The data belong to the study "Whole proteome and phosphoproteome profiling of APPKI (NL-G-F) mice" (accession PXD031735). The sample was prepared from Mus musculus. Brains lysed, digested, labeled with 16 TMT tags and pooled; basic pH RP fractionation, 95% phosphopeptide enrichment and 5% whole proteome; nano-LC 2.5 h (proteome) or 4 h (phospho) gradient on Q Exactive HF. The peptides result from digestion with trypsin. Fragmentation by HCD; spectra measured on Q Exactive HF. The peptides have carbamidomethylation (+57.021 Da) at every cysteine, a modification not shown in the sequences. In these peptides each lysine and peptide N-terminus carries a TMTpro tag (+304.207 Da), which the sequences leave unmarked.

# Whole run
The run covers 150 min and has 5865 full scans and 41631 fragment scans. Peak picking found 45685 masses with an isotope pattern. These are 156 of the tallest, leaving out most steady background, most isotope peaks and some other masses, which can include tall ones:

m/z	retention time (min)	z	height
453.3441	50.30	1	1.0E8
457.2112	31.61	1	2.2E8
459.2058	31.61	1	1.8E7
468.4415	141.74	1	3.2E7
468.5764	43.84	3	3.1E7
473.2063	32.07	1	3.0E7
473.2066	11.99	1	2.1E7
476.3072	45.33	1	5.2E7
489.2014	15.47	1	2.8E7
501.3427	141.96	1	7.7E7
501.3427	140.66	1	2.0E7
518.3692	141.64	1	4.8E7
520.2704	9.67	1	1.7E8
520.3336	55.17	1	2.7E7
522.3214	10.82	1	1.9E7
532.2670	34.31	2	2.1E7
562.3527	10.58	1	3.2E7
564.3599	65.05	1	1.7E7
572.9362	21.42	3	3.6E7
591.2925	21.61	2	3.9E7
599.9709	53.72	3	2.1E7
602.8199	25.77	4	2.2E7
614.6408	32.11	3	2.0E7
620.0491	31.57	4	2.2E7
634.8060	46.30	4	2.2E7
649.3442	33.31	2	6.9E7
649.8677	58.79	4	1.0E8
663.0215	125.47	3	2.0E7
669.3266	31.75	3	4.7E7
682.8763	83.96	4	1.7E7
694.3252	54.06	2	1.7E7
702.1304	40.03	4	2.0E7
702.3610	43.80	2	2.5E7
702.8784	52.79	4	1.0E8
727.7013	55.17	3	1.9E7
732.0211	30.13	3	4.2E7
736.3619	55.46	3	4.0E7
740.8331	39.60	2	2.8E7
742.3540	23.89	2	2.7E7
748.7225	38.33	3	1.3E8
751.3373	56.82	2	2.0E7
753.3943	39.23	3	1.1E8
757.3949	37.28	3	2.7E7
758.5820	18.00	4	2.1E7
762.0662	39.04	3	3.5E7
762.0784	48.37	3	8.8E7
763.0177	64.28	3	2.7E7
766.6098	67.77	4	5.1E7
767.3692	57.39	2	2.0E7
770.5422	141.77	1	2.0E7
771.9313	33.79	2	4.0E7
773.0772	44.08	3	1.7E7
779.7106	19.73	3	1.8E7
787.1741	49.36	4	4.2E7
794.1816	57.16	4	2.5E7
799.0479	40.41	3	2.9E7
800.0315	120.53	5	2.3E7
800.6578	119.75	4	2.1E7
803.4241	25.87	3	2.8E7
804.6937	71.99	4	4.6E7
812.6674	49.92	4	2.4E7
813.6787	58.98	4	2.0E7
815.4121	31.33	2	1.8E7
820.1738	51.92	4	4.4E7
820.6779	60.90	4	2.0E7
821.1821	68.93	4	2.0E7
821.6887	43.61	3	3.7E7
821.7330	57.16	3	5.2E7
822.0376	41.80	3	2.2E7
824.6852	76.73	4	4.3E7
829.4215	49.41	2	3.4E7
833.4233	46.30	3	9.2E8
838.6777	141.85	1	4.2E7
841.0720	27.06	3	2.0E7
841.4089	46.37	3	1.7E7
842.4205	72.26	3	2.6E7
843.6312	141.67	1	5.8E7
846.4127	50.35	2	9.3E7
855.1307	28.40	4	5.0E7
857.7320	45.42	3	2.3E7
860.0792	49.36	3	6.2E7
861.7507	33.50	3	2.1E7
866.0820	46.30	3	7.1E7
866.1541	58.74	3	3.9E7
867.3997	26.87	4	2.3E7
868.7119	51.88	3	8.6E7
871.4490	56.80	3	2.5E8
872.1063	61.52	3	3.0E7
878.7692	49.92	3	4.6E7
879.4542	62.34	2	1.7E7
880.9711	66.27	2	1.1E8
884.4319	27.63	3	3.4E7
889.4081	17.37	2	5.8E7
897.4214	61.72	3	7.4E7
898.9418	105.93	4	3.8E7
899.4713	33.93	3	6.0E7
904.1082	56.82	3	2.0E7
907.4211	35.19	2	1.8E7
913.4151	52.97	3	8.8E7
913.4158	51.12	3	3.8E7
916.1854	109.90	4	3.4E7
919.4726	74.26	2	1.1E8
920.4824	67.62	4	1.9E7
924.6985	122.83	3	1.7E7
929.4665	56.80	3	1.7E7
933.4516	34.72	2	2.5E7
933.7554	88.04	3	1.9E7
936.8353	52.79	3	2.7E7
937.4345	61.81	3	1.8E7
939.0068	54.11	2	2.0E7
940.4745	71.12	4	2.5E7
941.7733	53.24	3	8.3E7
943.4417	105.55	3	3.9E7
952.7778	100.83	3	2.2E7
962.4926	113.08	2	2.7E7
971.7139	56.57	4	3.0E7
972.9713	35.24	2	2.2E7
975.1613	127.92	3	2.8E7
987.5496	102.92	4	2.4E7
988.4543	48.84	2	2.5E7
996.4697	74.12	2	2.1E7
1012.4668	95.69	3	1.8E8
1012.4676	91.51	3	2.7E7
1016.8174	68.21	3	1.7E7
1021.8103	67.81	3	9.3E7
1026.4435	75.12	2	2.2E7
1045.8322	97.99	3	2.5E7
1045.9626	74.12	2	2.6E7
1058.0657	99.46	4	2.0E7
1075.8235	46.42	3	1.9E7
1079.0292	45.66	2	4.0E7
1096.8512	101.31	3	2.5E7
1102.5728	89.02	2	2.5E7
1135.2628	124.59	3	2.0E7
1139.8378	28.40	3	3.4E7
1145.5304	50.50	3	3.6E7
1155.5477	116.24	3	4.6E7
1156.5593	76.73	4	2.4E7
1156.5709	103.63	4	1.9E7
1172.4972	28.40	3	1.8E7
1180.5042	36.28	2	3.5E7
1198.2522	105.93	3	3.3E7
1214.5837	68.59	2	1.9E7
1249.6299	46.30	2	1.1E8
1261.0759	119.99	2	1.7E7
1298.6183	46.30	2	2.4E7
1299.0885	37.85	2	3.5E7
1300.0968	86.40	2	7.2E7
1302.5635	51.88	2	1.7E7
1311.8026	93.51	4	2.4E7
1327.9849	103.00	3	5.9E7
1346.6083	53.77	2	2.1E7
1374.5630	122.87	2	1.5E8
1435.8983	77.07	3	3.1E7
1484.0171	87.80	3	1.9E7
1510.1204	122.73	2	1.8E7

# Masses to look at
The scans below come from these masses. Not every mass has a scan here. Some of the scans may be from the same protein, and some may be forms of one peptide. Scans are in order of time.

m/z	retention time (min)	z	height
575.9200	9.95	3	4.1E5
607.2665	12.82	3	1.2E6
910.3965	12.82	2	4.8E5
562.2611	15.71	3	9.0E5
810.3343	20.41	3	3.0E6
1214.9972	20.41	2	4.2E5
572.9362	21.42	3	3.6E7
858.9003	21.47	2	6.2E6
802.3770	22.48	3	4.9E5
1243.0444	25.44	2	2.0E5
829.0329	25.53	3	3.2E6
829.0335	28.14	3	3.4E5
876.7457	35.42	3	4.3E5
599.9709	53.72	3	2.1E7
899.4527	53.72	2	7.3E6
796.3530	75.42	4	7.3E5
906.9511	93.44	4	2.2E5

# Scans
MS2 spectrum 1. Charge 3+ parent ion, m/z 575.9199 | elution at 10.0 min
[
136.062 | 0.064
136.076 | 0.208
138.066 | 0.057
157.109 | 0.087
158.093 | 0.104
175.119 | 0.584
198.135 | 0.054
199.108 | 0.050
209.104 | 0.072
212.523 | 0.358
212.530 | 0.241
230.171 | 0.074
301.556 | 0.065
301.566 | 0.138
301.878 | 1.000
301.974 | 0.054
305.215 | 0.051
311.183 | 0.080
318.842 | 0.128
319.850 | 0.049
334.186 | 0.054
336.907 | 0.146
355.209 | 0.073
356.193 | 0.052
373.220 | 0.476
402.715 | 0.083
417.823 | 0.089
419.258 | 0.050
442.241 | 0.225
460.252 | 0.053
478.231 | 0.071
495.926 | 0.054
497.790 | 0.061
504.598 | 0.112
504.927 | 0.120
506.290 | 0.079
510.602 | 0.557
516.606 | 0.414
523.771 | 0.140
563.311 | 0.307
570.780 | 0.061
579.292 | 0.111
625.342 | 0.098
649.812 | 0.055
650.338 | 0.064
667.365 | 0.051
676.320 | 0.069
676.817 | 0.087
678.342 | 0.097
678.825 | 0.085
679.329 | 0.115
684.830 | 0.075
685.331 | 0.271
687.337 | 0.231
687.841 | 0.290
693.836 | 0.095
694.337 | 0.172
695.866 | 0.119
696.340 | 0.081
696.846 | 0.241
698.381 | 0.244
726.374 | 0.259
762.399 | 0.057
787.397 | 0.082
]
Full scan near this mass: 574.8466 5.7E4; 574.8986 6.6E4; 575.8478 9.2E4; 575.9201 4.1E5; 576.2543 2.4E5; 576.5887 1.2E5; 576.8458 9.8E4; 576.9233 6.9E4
Fragment ions:
- y1 +R, 175.119
- y3 +PT, 373.220
- b2 +GG, 419.258
- b3 +S, 506.290
- b4 +G, 563.311
- b5 +Y, 726.374
- y1-H2O, 157.109
- y1-NH3, 158.093
- y3-H2O, 355.209
- y3-NH3, 356.193
- y4-H3PO4, 442.241
- a5, 698.381
- immonium Y, 136.076
- cleaved tag, 305.215
Suggested sequence: GGSGYHS(ph)RS(ph)PTR [highly likely]
Source protein: Serine/arginine repetitive matrix protein 2 (Srrm2, Q8BTI8)

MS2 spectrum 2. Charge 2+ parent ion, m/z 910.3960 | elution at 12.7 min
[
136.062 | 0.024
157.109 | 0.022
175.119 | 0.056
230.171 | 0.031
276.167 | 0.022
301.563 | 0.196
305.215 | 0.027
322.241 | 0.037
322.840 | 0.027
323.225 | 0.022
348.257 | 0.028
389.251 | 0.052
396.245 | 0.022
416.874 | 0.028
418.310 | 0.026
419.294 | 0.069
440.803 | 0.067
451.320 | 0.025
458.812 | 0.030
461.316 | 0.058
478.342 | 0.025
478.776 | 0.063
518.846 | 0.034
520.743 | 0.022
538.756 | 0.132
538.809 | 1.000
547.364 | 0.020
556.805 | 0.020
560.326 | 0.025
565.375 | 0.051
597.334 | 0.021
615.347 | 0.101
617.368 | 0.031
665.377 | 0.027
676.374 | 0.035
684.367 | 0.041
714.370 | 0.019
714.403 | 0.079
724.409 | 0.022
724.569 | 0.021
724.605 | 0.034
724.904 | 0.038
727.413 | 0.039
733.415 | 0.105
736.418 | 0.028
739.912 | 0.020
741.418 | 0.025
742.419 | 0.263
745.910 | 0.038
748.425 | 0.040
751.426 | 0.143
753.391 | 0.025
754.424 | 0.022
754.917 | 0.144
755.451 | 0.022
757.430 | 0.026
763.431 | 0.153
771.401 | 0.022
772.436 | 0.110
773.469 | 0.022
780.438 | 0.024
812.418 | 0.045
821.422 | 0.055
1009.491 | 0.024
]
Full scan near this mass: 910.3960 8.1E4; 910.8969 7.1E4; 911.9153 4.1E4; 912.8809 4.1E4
Fragment ions:
- y1 +R, 175.119
- y2 +T, 276.167
- y3 +L, 389.251
- y5 +PE, 615.347
- b1 +R, 461.316
- y1-H2O, 157.109
- y5-H2O, 597.334
- y6-H3PO4, 684.367
- b3-H3PO4, 617.368
- b4-H3PO4, 773.469
- cleaved tag, 305.215
Suggested sequence: RSS(ph)RS(ph)S(ph)PELTR [about even] / RS(ph)SRS(ph)S(ph)PELTR [less likely] / RS(ph)S(ph)RSS(ph)PELTR [less likely]
Source protein: Serine/arginine repetitive matrix protein 2 (Srrm2, Q8BTI8)

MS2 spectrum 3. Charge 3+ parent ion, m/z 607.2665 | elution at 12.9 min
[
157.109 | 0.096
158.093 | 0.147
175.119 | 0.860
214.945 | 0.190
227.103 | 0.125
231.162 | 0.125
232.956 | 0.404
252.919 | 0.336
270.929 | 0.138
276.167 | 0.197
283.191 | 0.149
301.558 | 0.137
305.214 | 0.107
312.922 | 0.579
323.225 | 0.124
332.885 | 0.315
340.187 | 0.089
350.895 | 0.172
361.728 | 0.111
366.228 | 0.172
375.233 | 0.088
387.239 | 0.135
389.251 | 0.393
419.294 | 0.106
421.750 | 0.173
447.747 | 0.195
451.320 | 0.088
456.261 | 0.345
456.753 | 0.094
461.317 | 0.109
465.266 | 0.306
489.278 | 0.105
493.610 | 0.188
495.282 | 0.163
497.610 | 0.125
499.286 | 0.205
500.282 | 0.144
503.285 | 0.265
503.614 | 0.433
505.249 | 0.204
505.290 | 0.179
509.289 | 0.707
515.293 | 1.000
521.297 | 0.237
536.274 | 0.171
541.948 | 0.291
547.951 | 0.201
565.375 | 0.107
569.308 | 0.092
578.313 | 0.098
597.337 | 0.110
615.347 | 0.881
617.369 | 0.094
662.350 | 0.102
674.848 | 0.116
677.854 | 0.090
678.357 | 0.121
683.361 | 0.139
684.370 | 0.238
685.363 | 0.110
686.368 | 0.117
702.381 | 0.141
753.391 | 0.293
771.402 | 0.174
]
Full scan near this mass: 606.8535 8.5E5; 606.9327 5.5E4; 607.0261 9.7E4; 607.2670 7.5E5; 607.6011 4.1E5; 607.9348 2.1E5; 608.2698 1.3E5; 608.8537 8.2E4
Fragment ions:
- y1 +R, 175.119
- y2 +T, 276.167
- y3 +L, 389.251
- y5 +PE, 615.347
- b1 +R, 461.317
- b1 2+, 231.162
- y1-H2O, 157.109
- y1-NH3, 158.093
- y4-H2O, 500.282
- y5-H2O, 597.337
- y6-H3PO4, 684.370
- b3-H3PO4, 617.369
- b4-H3PO4 2+, 387.239
- internal PEL, 340.187
- cleaved tag, 305.214
Suggested sequence: RS(ph)SRS(ph)S(ph)PELTR [about even] / RSS(ph)RS(ph)S(ph)PELTR [about even]
Source protein: Serine/arginine repetitive matrix protein 2 (Srrm2, Q8BTI8)

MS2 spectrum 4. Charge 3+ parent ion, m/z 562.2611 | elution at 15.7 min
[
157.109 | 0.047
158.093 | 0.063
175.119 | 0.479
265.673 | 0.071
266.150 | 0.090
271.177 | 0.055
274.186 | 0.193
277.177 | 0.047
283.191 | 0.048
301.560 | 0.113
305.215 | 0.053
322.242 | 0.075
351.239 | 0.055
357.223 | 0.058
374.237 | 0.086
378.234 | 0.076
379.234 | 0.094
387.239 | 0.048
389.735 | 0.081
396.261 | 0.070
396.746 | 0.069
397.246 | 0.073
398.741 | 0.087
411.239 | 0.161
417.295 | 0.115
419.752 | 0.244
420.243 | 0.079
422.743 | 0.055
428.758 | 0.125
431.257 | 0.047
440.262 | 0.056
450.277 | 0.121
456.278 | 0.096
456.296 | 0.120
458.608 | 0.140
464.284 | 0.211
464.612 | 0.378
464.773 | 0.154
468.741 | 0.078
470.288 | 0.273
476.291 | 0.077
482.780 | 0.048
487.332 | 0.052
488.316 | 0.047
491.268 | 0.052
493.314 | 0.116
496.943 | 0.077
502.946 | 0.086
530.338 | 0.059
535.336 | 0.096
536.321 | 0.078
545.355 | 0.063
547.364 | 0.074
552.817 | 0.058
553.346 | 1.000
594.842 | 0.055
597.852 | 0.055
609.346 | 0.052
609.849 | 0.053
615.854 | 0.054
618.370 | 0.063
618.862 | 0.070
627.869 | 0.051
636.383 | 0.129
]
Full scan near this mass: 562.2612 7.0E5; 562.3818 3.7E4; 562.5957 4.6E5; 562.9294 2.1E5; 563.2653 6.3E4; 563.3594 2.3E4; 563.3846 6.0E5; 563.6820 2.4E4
Fragment ions:
- y1 +R, 175.119
- y4 +PAI, 456.296
- y5 +P, 553.346
- y5 2+, 277.177
- y1-H2O, 157.109
- y1-NH3, 158.093
- y2-NH3, 271.177
- y5-NH3, 536.321
- y6-H3PO4, 636.383
- y7-H3PO4 2+, 396.746
- b2-H3PO4, 530.338
- b2-H3PO4 2+, 265.673
- internal PPA, 266.150
- internal PPAI, 379.234
- cleaved tag, 305.215
Suggested sequence: S(ph)RS(ph)RT(ph)PPAIR [almost certain]
Source protein: Serine/arginine repetitive matrix protein 2 (Srrm2, Q8BTI8)

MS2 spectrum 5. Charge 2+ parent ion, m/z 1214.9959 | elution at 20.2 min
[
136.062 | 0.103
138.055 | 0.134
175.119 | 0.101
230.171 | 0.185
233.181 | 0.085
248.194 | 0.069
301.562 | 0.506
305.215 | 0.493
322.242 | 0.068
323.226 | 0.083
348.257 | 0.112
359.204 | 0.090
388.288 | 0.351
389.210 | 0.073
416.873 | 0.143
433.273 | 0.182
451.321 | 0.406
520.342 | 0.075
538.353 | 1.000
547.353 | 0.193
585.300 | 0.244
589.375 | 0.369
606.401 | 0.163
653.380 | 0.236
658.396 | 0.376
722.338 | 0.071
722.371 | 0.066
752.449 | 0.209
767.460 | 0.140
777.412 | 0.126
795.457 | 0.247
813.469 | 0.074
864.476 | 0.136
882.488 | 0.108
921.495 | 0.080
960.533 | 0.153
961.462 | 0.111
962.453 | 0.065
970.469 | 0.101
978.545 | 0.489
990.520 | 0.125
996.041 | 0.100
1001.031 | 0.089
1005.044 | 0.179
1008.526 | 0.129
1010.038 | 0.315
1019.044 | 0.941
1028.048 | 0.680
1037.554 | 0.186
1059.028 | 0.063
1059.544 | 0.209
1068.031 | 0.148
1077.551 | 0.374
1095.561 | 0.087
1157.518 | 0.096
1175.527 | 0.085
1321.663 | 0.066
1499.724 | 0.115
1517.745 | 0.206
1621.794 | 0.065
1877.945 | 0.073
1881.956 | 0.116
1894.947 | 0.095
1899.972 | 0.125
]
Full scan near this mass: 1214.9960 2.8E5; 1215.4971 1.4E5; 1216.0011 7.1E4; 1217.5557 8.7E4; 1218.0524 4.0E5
Fragment ions:
- y1 +K, 451.321
- y2 +S, 538.353
- y3 +D, 653.380
- y4 +V, 752.449
- y6 +PE, 978.545
- b1 +Q, 433.273
- b2 +R, 589.375
- y2-H2O, 520.342
- y6-H2O, 960.533
- b3-H3PO4, 658.396
- b4-H3PO4, 795.457
- b5-H3PO4, 962.453
- cleaved tag, 305.215
Suggested sequence: QRS(ph)HS(ph)GS(ph)S(ph)PEVDSK [highly likely]
Source protein: Serine/arginine repetitive matrix protein 2 (Srrm2, Q8BTI8)

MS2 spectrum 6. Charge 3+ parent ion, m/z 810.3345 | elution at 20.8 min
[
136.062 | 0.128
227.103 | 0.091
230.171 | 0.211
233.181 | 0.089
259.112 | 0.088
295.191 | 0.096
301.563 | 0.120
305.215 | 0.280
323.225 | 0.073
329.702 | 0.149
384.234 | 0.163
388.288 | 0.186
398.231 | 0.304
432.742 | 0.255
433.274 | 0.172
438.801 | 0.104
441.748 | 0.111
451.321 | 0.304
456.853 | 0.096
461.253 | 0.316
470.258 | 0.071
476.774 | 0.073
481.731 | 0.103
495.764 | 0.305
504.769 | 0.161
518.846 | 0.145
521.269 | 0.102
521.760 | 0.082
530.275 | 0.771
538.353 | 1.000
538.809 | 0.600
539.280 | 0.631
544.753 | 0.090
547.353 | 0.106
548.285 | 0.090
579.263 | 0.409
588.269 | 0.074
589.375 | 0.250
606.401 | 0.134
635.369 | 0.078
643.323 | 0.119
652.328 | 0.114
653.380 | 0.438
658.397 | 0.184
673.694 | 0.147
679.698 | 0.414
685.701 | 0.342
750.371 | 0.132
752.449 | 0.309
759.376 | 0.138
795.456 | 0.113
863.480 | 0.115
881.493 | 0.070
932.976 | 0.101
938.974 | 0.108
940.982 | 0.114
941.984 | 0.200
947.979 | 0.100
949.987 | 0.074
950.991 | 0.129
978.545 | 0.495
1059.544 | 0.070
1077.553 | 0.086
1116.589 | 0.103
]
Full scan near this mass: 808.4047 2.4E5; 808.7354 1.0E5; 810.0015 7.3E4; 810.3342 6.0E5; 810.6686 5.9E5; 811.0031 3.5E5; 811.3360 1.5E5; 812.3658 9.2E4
Same neutral mass as scan 5, in a different charge state. The peaks in common include scan 5's b1, b2, y1, y2, y3, y4 and y6.
Fragment ions:
- y1 +K, 451.321
- y2 +S, 538.353
- y3 +D, 653.380
- y4 +V, 752.449
- y5 +E, 881.493
- y6 +P, 978.545
- b1 +Q, 433.274
- b2 +R, 589.375
- b2 2+, 295.191
- y3-H2O, 635.369
- y5-H2O, 863.480
- b3-H3PO4, 658.397
- b3-H3PO4 2+, 329.702
- b4-H3PO4, 795.456
- b4-H3PO4 2+, 398.231
- b5-H3PO4 2+, 481.731
- cleaved tag, 305.215
Suggested sequence: QRS(ph)HS(ph)GS(ph)S(ph)PEVDSK [almost certain]
Source protein: Serine/arginine repetitive matrix protein 2 (Srrm2, Q8BTI8)

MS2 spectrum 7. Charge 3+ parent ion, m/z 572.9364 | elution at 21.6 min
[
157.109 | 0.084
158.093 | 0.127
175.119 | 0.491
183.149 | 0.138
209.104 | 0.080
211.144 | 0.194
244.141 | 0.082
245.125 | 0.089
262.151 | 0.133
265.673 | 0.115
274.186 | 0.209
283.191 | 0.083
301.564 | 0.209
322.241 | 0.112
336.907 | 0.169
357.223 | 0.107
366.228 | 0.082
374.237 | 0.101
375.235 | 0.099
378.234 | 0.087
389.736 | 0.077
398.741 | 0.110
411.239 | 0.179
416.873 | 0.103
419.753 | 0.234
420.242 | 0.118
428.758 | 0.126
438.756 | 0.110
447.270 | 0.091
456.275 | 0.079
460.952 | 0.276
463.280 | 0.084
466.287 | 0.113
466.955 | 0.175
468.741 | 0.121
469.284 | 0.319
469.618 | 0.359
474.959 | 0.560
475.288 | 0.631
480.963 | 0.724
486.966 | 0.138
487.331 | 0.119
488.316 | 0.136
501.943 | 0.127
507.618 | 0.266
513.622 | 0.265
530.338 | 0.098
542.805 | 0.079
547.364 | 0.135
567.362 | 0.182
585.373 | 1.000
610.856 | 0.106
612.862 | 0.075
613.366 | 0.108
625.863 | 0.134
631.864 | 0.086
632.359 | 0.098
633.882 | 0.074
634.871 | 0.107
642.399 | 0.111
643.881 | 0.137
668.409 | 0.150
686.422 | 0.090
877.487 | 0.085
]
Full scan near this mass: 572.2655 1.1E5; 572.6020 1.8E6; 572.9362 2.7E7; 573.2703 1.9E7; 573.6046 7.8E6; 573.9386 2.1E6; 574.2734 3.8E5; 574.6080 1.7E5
Fragment ions:
- y1 +R, 175.119
- y2 +S, 262.151
- y3 +I, 375.235
- y4 +L, 488.316
- y5 +P, 585.373
- y1-H2O, 157.109
- y1-NH3, 158.093
- y2-H2O, 244.141
- y2-NH3, 245.125
- y3-H2O, 357.223
- y5-H2O, 567.362
- y6-H3PO4, 668.409
- b2-H3PO4, 530.338
- b2-H3PO4 2+, 265.673
Suggested sequence: S(ph)RS(ph)RT(ph)PLISR [highly likely]
Source protein: Serine/arginine repetitive matrix protein 2 (Srrm2, Q8BTI8)

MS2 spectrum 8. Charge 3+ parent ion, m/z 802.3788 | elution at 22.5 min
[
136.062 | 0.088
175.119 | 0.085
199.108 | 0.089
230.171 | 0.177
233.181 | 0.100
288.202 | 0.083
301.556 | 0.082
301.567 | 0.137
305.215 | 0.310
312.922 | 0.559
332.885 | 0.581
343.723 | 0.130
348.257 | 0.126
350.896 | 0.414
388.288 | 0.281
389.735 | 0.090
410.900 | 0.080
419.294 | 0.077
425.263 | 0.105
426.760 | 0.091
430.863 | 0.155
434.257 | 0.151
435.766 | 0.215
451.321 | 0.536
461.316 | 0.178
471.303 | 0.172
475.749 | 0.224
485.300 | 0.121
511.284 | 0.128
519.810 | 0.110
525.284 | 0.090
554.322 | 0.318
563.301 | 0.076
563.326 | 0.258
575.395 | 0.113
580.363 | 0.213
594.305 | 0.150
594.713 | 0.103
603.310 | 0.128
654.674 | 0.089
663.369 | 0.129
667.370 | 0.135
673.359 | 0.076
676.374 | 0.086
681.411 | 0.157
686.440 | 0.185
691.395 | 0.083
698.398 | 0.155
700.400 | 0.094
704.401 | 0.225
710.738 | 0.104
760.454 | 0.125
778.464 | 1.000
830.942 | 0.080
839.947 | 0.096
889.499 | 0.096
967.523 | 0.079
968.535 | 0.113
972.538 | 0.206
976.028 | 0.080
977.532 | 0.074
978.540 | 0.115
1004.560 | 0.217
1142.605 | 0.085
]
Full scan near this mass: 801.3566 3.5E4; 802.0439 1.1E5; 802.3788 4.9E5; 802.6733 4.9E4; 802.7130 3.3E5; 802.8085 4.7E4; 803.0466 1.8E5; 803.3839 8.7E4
Fragment ions:
- y1 +K, 451.321
- y2 +E, 580.363
- y3 +T, 681.411
- y4 +P, 778.464
- y4 2+, 389.735
- y6 +PE, 1004.560
- b1 +R, 461.316
- y4-H2O, 760.454
- y5-H2O, 889.499
- b3-H3PO4, 686.440
- b3-H3PO4 2+, 343.723
- b5-H3PO4 2+, 475.749
- b6-H3PO4 2+, 525.284
- cleaved tag, 305.215
Suggested sequence: RRS(ph)PS(ph)VSS(ph)PEPTEK [about even] / RRS(ph)PSVS(ph)S(ph)PEPTEK [less likely] / RRS(ph)PS(ph)VS(ph)SPEPTEK [less likely]
Source protein: Serine/arginine repetitive matrix protein 2 (Srrm2, Q8BTI8)

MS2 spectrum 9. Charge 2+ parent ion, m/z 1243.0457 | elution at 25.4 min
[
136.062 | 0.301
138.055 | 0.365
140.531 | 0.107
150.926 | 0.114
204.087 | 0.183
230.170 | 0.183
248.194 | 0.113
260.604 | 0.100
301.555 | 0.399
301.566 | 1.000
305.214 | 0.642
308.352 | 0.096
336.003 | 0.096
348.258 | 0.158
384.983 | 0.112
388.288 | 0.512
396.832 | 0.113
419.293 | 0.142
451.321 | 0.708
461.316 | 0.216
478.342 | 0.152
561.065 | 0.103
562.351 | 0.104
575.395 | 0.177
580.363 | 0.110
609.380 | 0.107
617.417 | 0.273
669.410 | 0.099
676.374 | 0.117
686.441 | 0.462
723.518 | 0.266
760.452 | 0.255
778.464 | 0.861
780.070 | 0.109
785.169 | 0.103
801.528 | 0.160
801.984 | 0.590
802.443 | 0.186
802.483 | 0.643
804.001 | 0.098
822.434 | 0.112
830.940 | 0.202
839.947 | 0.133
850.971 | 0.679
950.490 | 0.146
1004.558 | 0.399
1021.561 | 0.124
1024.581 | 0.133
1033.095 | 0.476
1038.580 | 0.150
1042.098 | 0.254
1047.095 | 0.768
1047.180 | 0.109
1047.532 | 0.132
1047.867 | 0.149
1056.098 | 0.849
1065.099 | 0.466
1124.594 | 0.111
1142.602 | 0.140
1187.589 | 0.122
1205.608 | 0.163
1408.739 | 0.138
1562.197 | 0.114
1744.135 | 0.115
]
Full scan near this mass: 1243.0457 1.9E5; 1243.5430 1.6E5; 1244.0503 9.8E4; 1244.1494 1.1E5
Fragment ions:
- y1 +K, 451.321
- y2 +E, 580.363
- y4 +PT, 778.464
- y6 +PE, 1004.558
- b1 +R, 461.316
- b2 +R, 617.417
- y2-H2O, 562.351
- y4-H2O, 760.452
- b3-H3PO4, 686.441
- b5-H3PO4, 950.490
- cleaved tag, 305.214
Suggested sequence: RRS(ph)PS(ph)VS(ph)S(ph)PEPTEK [highly likely]
Source protein: Serine/arginine repetitive matrix protein 2 (Srrm2, Q8BTI8)

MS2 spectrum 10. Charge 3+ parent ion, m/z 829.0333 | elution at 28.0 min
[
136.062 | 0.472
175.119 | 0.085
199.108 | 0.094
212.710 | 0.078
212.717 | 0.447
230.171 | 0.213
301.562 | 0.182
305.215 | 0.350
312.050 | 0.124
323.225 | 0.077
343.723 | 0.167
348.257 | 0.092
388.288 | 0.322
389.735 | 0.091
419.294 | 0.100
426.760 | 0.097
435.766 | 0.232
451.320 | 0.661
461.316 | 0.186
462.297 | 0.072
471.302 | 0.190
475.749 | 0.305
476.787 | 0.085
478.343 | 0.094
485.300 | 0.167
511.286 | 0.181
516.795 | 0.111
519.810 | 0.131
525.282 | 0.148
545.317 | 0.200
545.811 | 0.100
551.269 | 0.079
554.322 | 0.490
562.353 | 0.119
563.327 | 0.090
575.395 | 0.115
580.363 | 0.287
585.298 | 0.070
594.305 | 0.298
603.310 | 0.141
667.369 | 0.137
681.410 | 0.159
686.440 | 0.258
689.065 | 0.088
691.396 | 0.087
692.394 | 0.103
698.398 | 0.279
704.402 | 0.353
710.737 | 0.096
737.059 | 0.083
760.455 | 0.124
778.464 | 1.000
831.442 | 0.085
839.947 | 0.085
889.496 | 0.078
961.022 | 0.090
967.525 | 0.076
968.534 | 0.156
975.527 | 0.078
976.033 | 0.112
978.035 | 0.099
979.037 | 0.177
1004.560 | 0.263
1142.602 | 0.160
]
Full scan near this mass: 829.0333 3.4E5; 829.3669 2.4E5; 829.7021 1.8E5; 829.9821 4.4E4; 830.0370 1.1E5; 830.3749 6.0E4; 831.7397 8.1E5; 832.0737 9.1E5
The same neutral mass as scan 9, at another charge, but 3 min later. Shared peaks include that scan's b1, y1, y2, y4 and y6.
Fragment ions:
- y1 +K, 451.320
- y2 +E, 580.363
- y3 +T, 681.410
- y4 +P, 778.464
- y4 2+, 389.735
- y6 +PE, 1004.560
- b1 +R, 461.316
- y2-H2O, 562.353
- y4-H2O, 760.455
- y5-H2O, 889.496
- b3-H3PO4, 686.440
- b3-H3PO4 2+, 343.723
- b5-H3PO4 2+, 475.749
- b6-H3PO4 2+, 525.282
- cleaved tag, 305.215
Suggested sequence: RRS(ph)PS(ph)VS(ph)S(ph)PEPTEK [highly likely]
Source protein: Serine/arginine repetitive matrix protein 2 (Srrm2, Q8BTI8)

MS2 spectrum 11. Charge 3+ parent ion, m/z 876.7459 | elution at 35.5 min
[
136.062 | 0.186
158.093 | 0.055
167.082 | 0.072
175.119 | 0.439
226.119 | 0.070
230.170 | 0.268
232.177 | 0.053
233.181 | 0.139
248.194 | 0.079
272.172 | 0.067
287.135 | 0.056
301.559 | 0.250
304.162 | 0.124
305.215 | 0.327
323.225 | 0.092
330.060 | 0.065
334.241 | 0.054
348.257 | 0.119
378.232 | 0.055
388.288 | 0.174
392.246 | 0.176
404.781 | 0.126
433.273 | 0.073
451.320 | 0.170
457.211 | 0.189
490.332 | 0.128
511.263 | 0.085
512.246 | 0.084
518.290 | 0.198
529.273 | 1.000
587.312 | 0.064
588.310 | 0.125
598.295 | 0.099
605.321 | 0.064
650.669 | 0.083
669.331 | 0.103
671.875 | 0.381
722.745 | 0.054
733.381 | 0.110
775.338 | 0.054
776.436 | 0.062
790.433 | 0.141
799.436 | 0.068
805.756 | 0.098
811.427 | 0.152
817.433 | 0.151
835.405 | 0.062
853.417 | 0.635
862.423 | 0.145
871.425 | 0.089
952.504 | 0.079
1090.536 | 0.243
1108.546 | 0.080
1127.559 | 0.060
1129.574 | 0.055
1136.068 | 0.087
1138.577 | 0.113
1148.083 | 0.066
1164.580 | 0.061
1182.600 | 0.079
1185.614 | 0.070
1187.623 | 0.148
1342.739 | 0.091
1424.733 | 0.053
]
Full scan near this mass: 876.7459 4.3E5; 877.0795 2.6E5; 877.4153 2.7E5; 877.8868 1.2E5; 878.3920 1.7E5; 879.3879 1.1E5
Fragment ions:
- y1 +R, 175.119
- y2 +E, 304.162
- y4 +PQ, 529.273
- b1 +S, 392.246
- y1-NH3, 158.093
- y2-NH3, 287.135
- y4-H2O, 511.263
- y4-NH3, 512.246
- y5-H3PO4, 598.295
- y6-H3PO4, 669.331
- y8-H3PO4, 853.417
- y10-H3PO4, 1342.739
- y10-H3PO4 2+, 671.875
- b3-H3PO4, 518.290
- b4-H3PO4, 605.321
- b5-H3PO4, 733.381
- b6-H3PO4, 862.423
- b8-H3PO4, 1090.536
- b10-H3PO4 2+, 790.433
- internal PQ, 226.119
- internal GK, 490.332
- cleaved tag, 305.215
Suggested sequence: SGS(ph)SQELDGKPSAS(ph)PQER [more likely than not] / SGSS(ph)QELDGKPSAS(ph)PQER [less likely]
Source protein: Serine/arginine repetitive matrix protein 2 (Srrm2, Q8BTI8)

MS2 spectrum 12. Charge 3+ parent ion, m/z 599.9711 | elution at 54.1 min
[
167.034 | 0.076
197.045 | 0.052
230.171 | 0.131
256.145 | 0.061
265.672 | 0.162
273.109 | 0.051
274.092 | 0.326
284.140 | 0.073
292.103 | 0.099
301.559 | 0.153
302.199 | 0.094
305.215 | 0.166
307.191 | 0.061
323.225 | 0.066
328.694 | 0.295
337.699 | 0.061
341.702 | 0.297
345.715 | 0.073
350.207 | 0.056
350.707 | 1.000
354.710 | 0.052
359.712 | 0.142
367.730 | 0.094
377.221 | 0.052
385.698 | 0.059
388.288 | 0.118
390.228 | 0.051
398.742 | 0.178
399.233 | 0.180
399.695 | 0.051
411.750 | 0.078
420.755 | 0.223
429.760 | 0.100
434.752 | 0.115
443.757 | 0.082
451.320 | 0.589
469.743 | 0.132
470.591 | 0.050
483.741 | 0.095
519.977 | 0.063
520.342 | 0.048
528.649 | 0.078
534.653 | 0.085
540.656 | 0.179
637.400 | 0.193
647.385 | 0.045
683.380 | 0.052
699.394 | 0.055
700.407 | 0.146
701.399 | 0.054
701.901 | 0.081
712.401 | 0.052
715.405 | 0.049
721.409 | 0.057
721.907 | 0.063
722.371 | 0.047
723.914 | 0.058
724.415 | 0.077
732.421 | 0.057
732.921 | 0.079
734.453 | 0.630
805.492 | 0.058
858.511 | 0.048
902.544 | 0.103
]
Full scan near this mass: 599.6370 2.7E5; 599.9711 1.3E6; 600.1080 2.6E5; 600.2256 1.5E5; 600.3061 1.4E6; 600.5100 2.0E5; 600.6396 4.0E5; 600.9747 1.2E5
Fragment ions:
- y1 +K, 451.320
- y2 +W, 637.400
- y3 +P, 734.453
- y3 2+, 367.730
- y4 +A, 805.492
- y5 +P, 902.544
- b2-H3PO4 2+, 265.672
- b4-H3PO4 2+, 399.695
- b6-H3PO4 2+, 483.741
- cleaved tag, 305.215
Suggested sequence: S(ph)RTS(ph)PAPWK [highly likely] / S(ph)RT(ph)SPAPWK [less likely]
Source protein: Serine/arginine repetitive matrix protein 2 (Srrm2, Q8BTI8)

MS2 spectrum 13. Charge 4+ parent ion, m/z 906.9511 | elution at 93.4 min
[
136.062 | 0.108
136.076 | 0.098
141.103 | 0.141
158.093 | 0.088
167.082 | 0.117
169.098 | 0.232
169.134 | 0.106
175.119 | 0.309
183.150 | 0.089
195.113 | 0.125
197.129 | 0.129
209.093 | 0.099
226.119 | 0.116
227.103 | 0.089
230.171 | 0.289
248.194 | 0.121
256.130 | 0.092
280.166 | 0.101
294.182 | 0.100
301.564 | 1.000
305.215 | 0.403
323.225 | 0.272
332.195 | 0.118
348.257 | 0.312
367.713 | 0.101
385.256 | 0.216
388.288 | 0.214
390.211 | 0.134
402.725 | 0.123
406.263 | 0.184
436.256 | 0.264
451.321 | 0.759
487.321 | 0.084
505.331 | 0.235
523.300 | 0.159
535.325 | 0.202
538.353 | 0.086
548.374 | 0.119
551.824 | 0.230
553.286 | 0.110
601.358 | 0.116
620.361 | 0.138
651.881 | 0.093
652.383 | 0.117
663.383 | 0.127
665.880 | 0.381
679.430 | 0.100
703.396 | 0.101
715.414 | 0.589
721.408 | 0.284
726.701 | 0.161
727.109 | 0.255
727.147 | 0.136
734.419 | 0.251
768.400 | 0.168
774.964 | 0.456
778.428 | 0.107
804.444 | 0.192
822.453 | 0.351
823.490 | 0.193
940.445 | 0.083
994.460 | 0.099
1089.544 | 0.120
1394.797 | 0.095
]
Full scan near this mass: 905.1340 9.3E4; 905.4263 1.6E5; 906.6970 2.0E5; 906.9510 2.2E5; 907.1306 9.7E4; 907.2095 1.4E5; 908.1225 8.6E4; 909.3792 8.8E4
Fragment ions:
- y1 +R, 175.119
- y3 +QS, 390.211
- y9, 994.460
- b1 +M, 436.256
- b2 +V, 535.325
- b3 +Q, 663.383
- b4 +A, 734.419
- y1-NH3, 158.093
- y20-NH3 2+, 1089.544
- cleaved tag, 305.215
Suggested sequence: MVQAS(ph)SQSLLPPAQDRPRSPVPSAFSDQSR at M+1 [less likely] / MVQASS(ph)QSLLPPAQ(deam)DRPRSPVPSAFSDQSR [less likely] / MVQASS(ph)QSLLPPAQDRPRSPVPSAFSDQSR at M+1 [less likely]
Source protein: Serine/arginine repetitive matrix protein 2 (Srrm2, Q8BTI8), if the peptide is right

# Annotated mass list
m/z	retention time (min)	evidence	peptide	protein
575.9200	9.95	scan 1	GGSGYHS(ph)RS(ph)PTR	Srrm2
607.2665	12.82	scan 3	RS(ph)SRS(ph)S(ph)PELTR (site uncertain)	Srrm2
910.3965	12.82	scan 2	RSS(ph)RS(ph)S(ph)PELTR (site uncertain)	Srrm2
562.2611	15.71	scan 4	S(ph)RS(ph)RT(ph)PPAIR	Srrm2
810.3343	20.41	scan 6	QRS(ph)HS(ph)GS(ph)S(ph)PEVDSK	Srrm2
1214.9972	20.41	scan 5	QRS(ph)HS(ph)GS(ph)S(ph)PEVDSK	Srrm2
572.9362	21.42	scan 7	S(ph)RS(ph)RT(ph)PLISR	Srrm2
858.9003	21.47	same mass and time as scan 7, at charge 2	S(ph)RS(ph)RT(ph)PLISR	Srrm2
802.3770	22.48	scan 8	RRS(ph)PS(ph)VSS(ph)PEPTEK (site uncertain)	Srrm2
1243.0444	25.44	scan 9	RRS(ph)PS(ph)VS(ph)S(ph)PEPTEK	Srrm2
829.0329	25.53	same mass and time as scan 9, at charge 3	RRS(ph)PS(ph)VS(ph)S(ph)PEPTEK	Srrm2
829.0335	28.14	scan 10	RRS(ph)PS(ph)VS(ph)S(ph)PEPTEK	Srrm2
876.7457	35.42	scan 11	SGS(ph)SQELDGKPSAS(ph)PQER (site uncertain)	Srrm2
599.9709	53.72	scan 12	S(ph)RTS(ph)PAPWK (site uncertain)	Srrm2
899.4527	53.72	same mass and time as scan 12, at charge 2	S(ph)RTS(ph)PAPWK (site uncertain)	Srrm2
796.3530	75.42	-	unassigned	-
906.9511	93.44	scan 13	MVQAS(ph)SQSLLPPAQDRPRSPVPSAFSDQSR at M+1 (only a guess)	Srrm2, if the peptide is right

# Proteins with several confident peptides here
- Scans 1, 2, 3, 4, 5, 6, 7, 8, 9, 10, 11 and 12: 8 peptides of Serine/arginine repetitive matrix protein 2 (Srrm2, Q8BTI8). These scans cover residues 1495-1512, 1531-1544, 1645-1655, 1681-1694, 1772-1783, 1810-1818, 1832-1841 and 1970-1979 of its 2703 residues. Scan 13 may belong here too.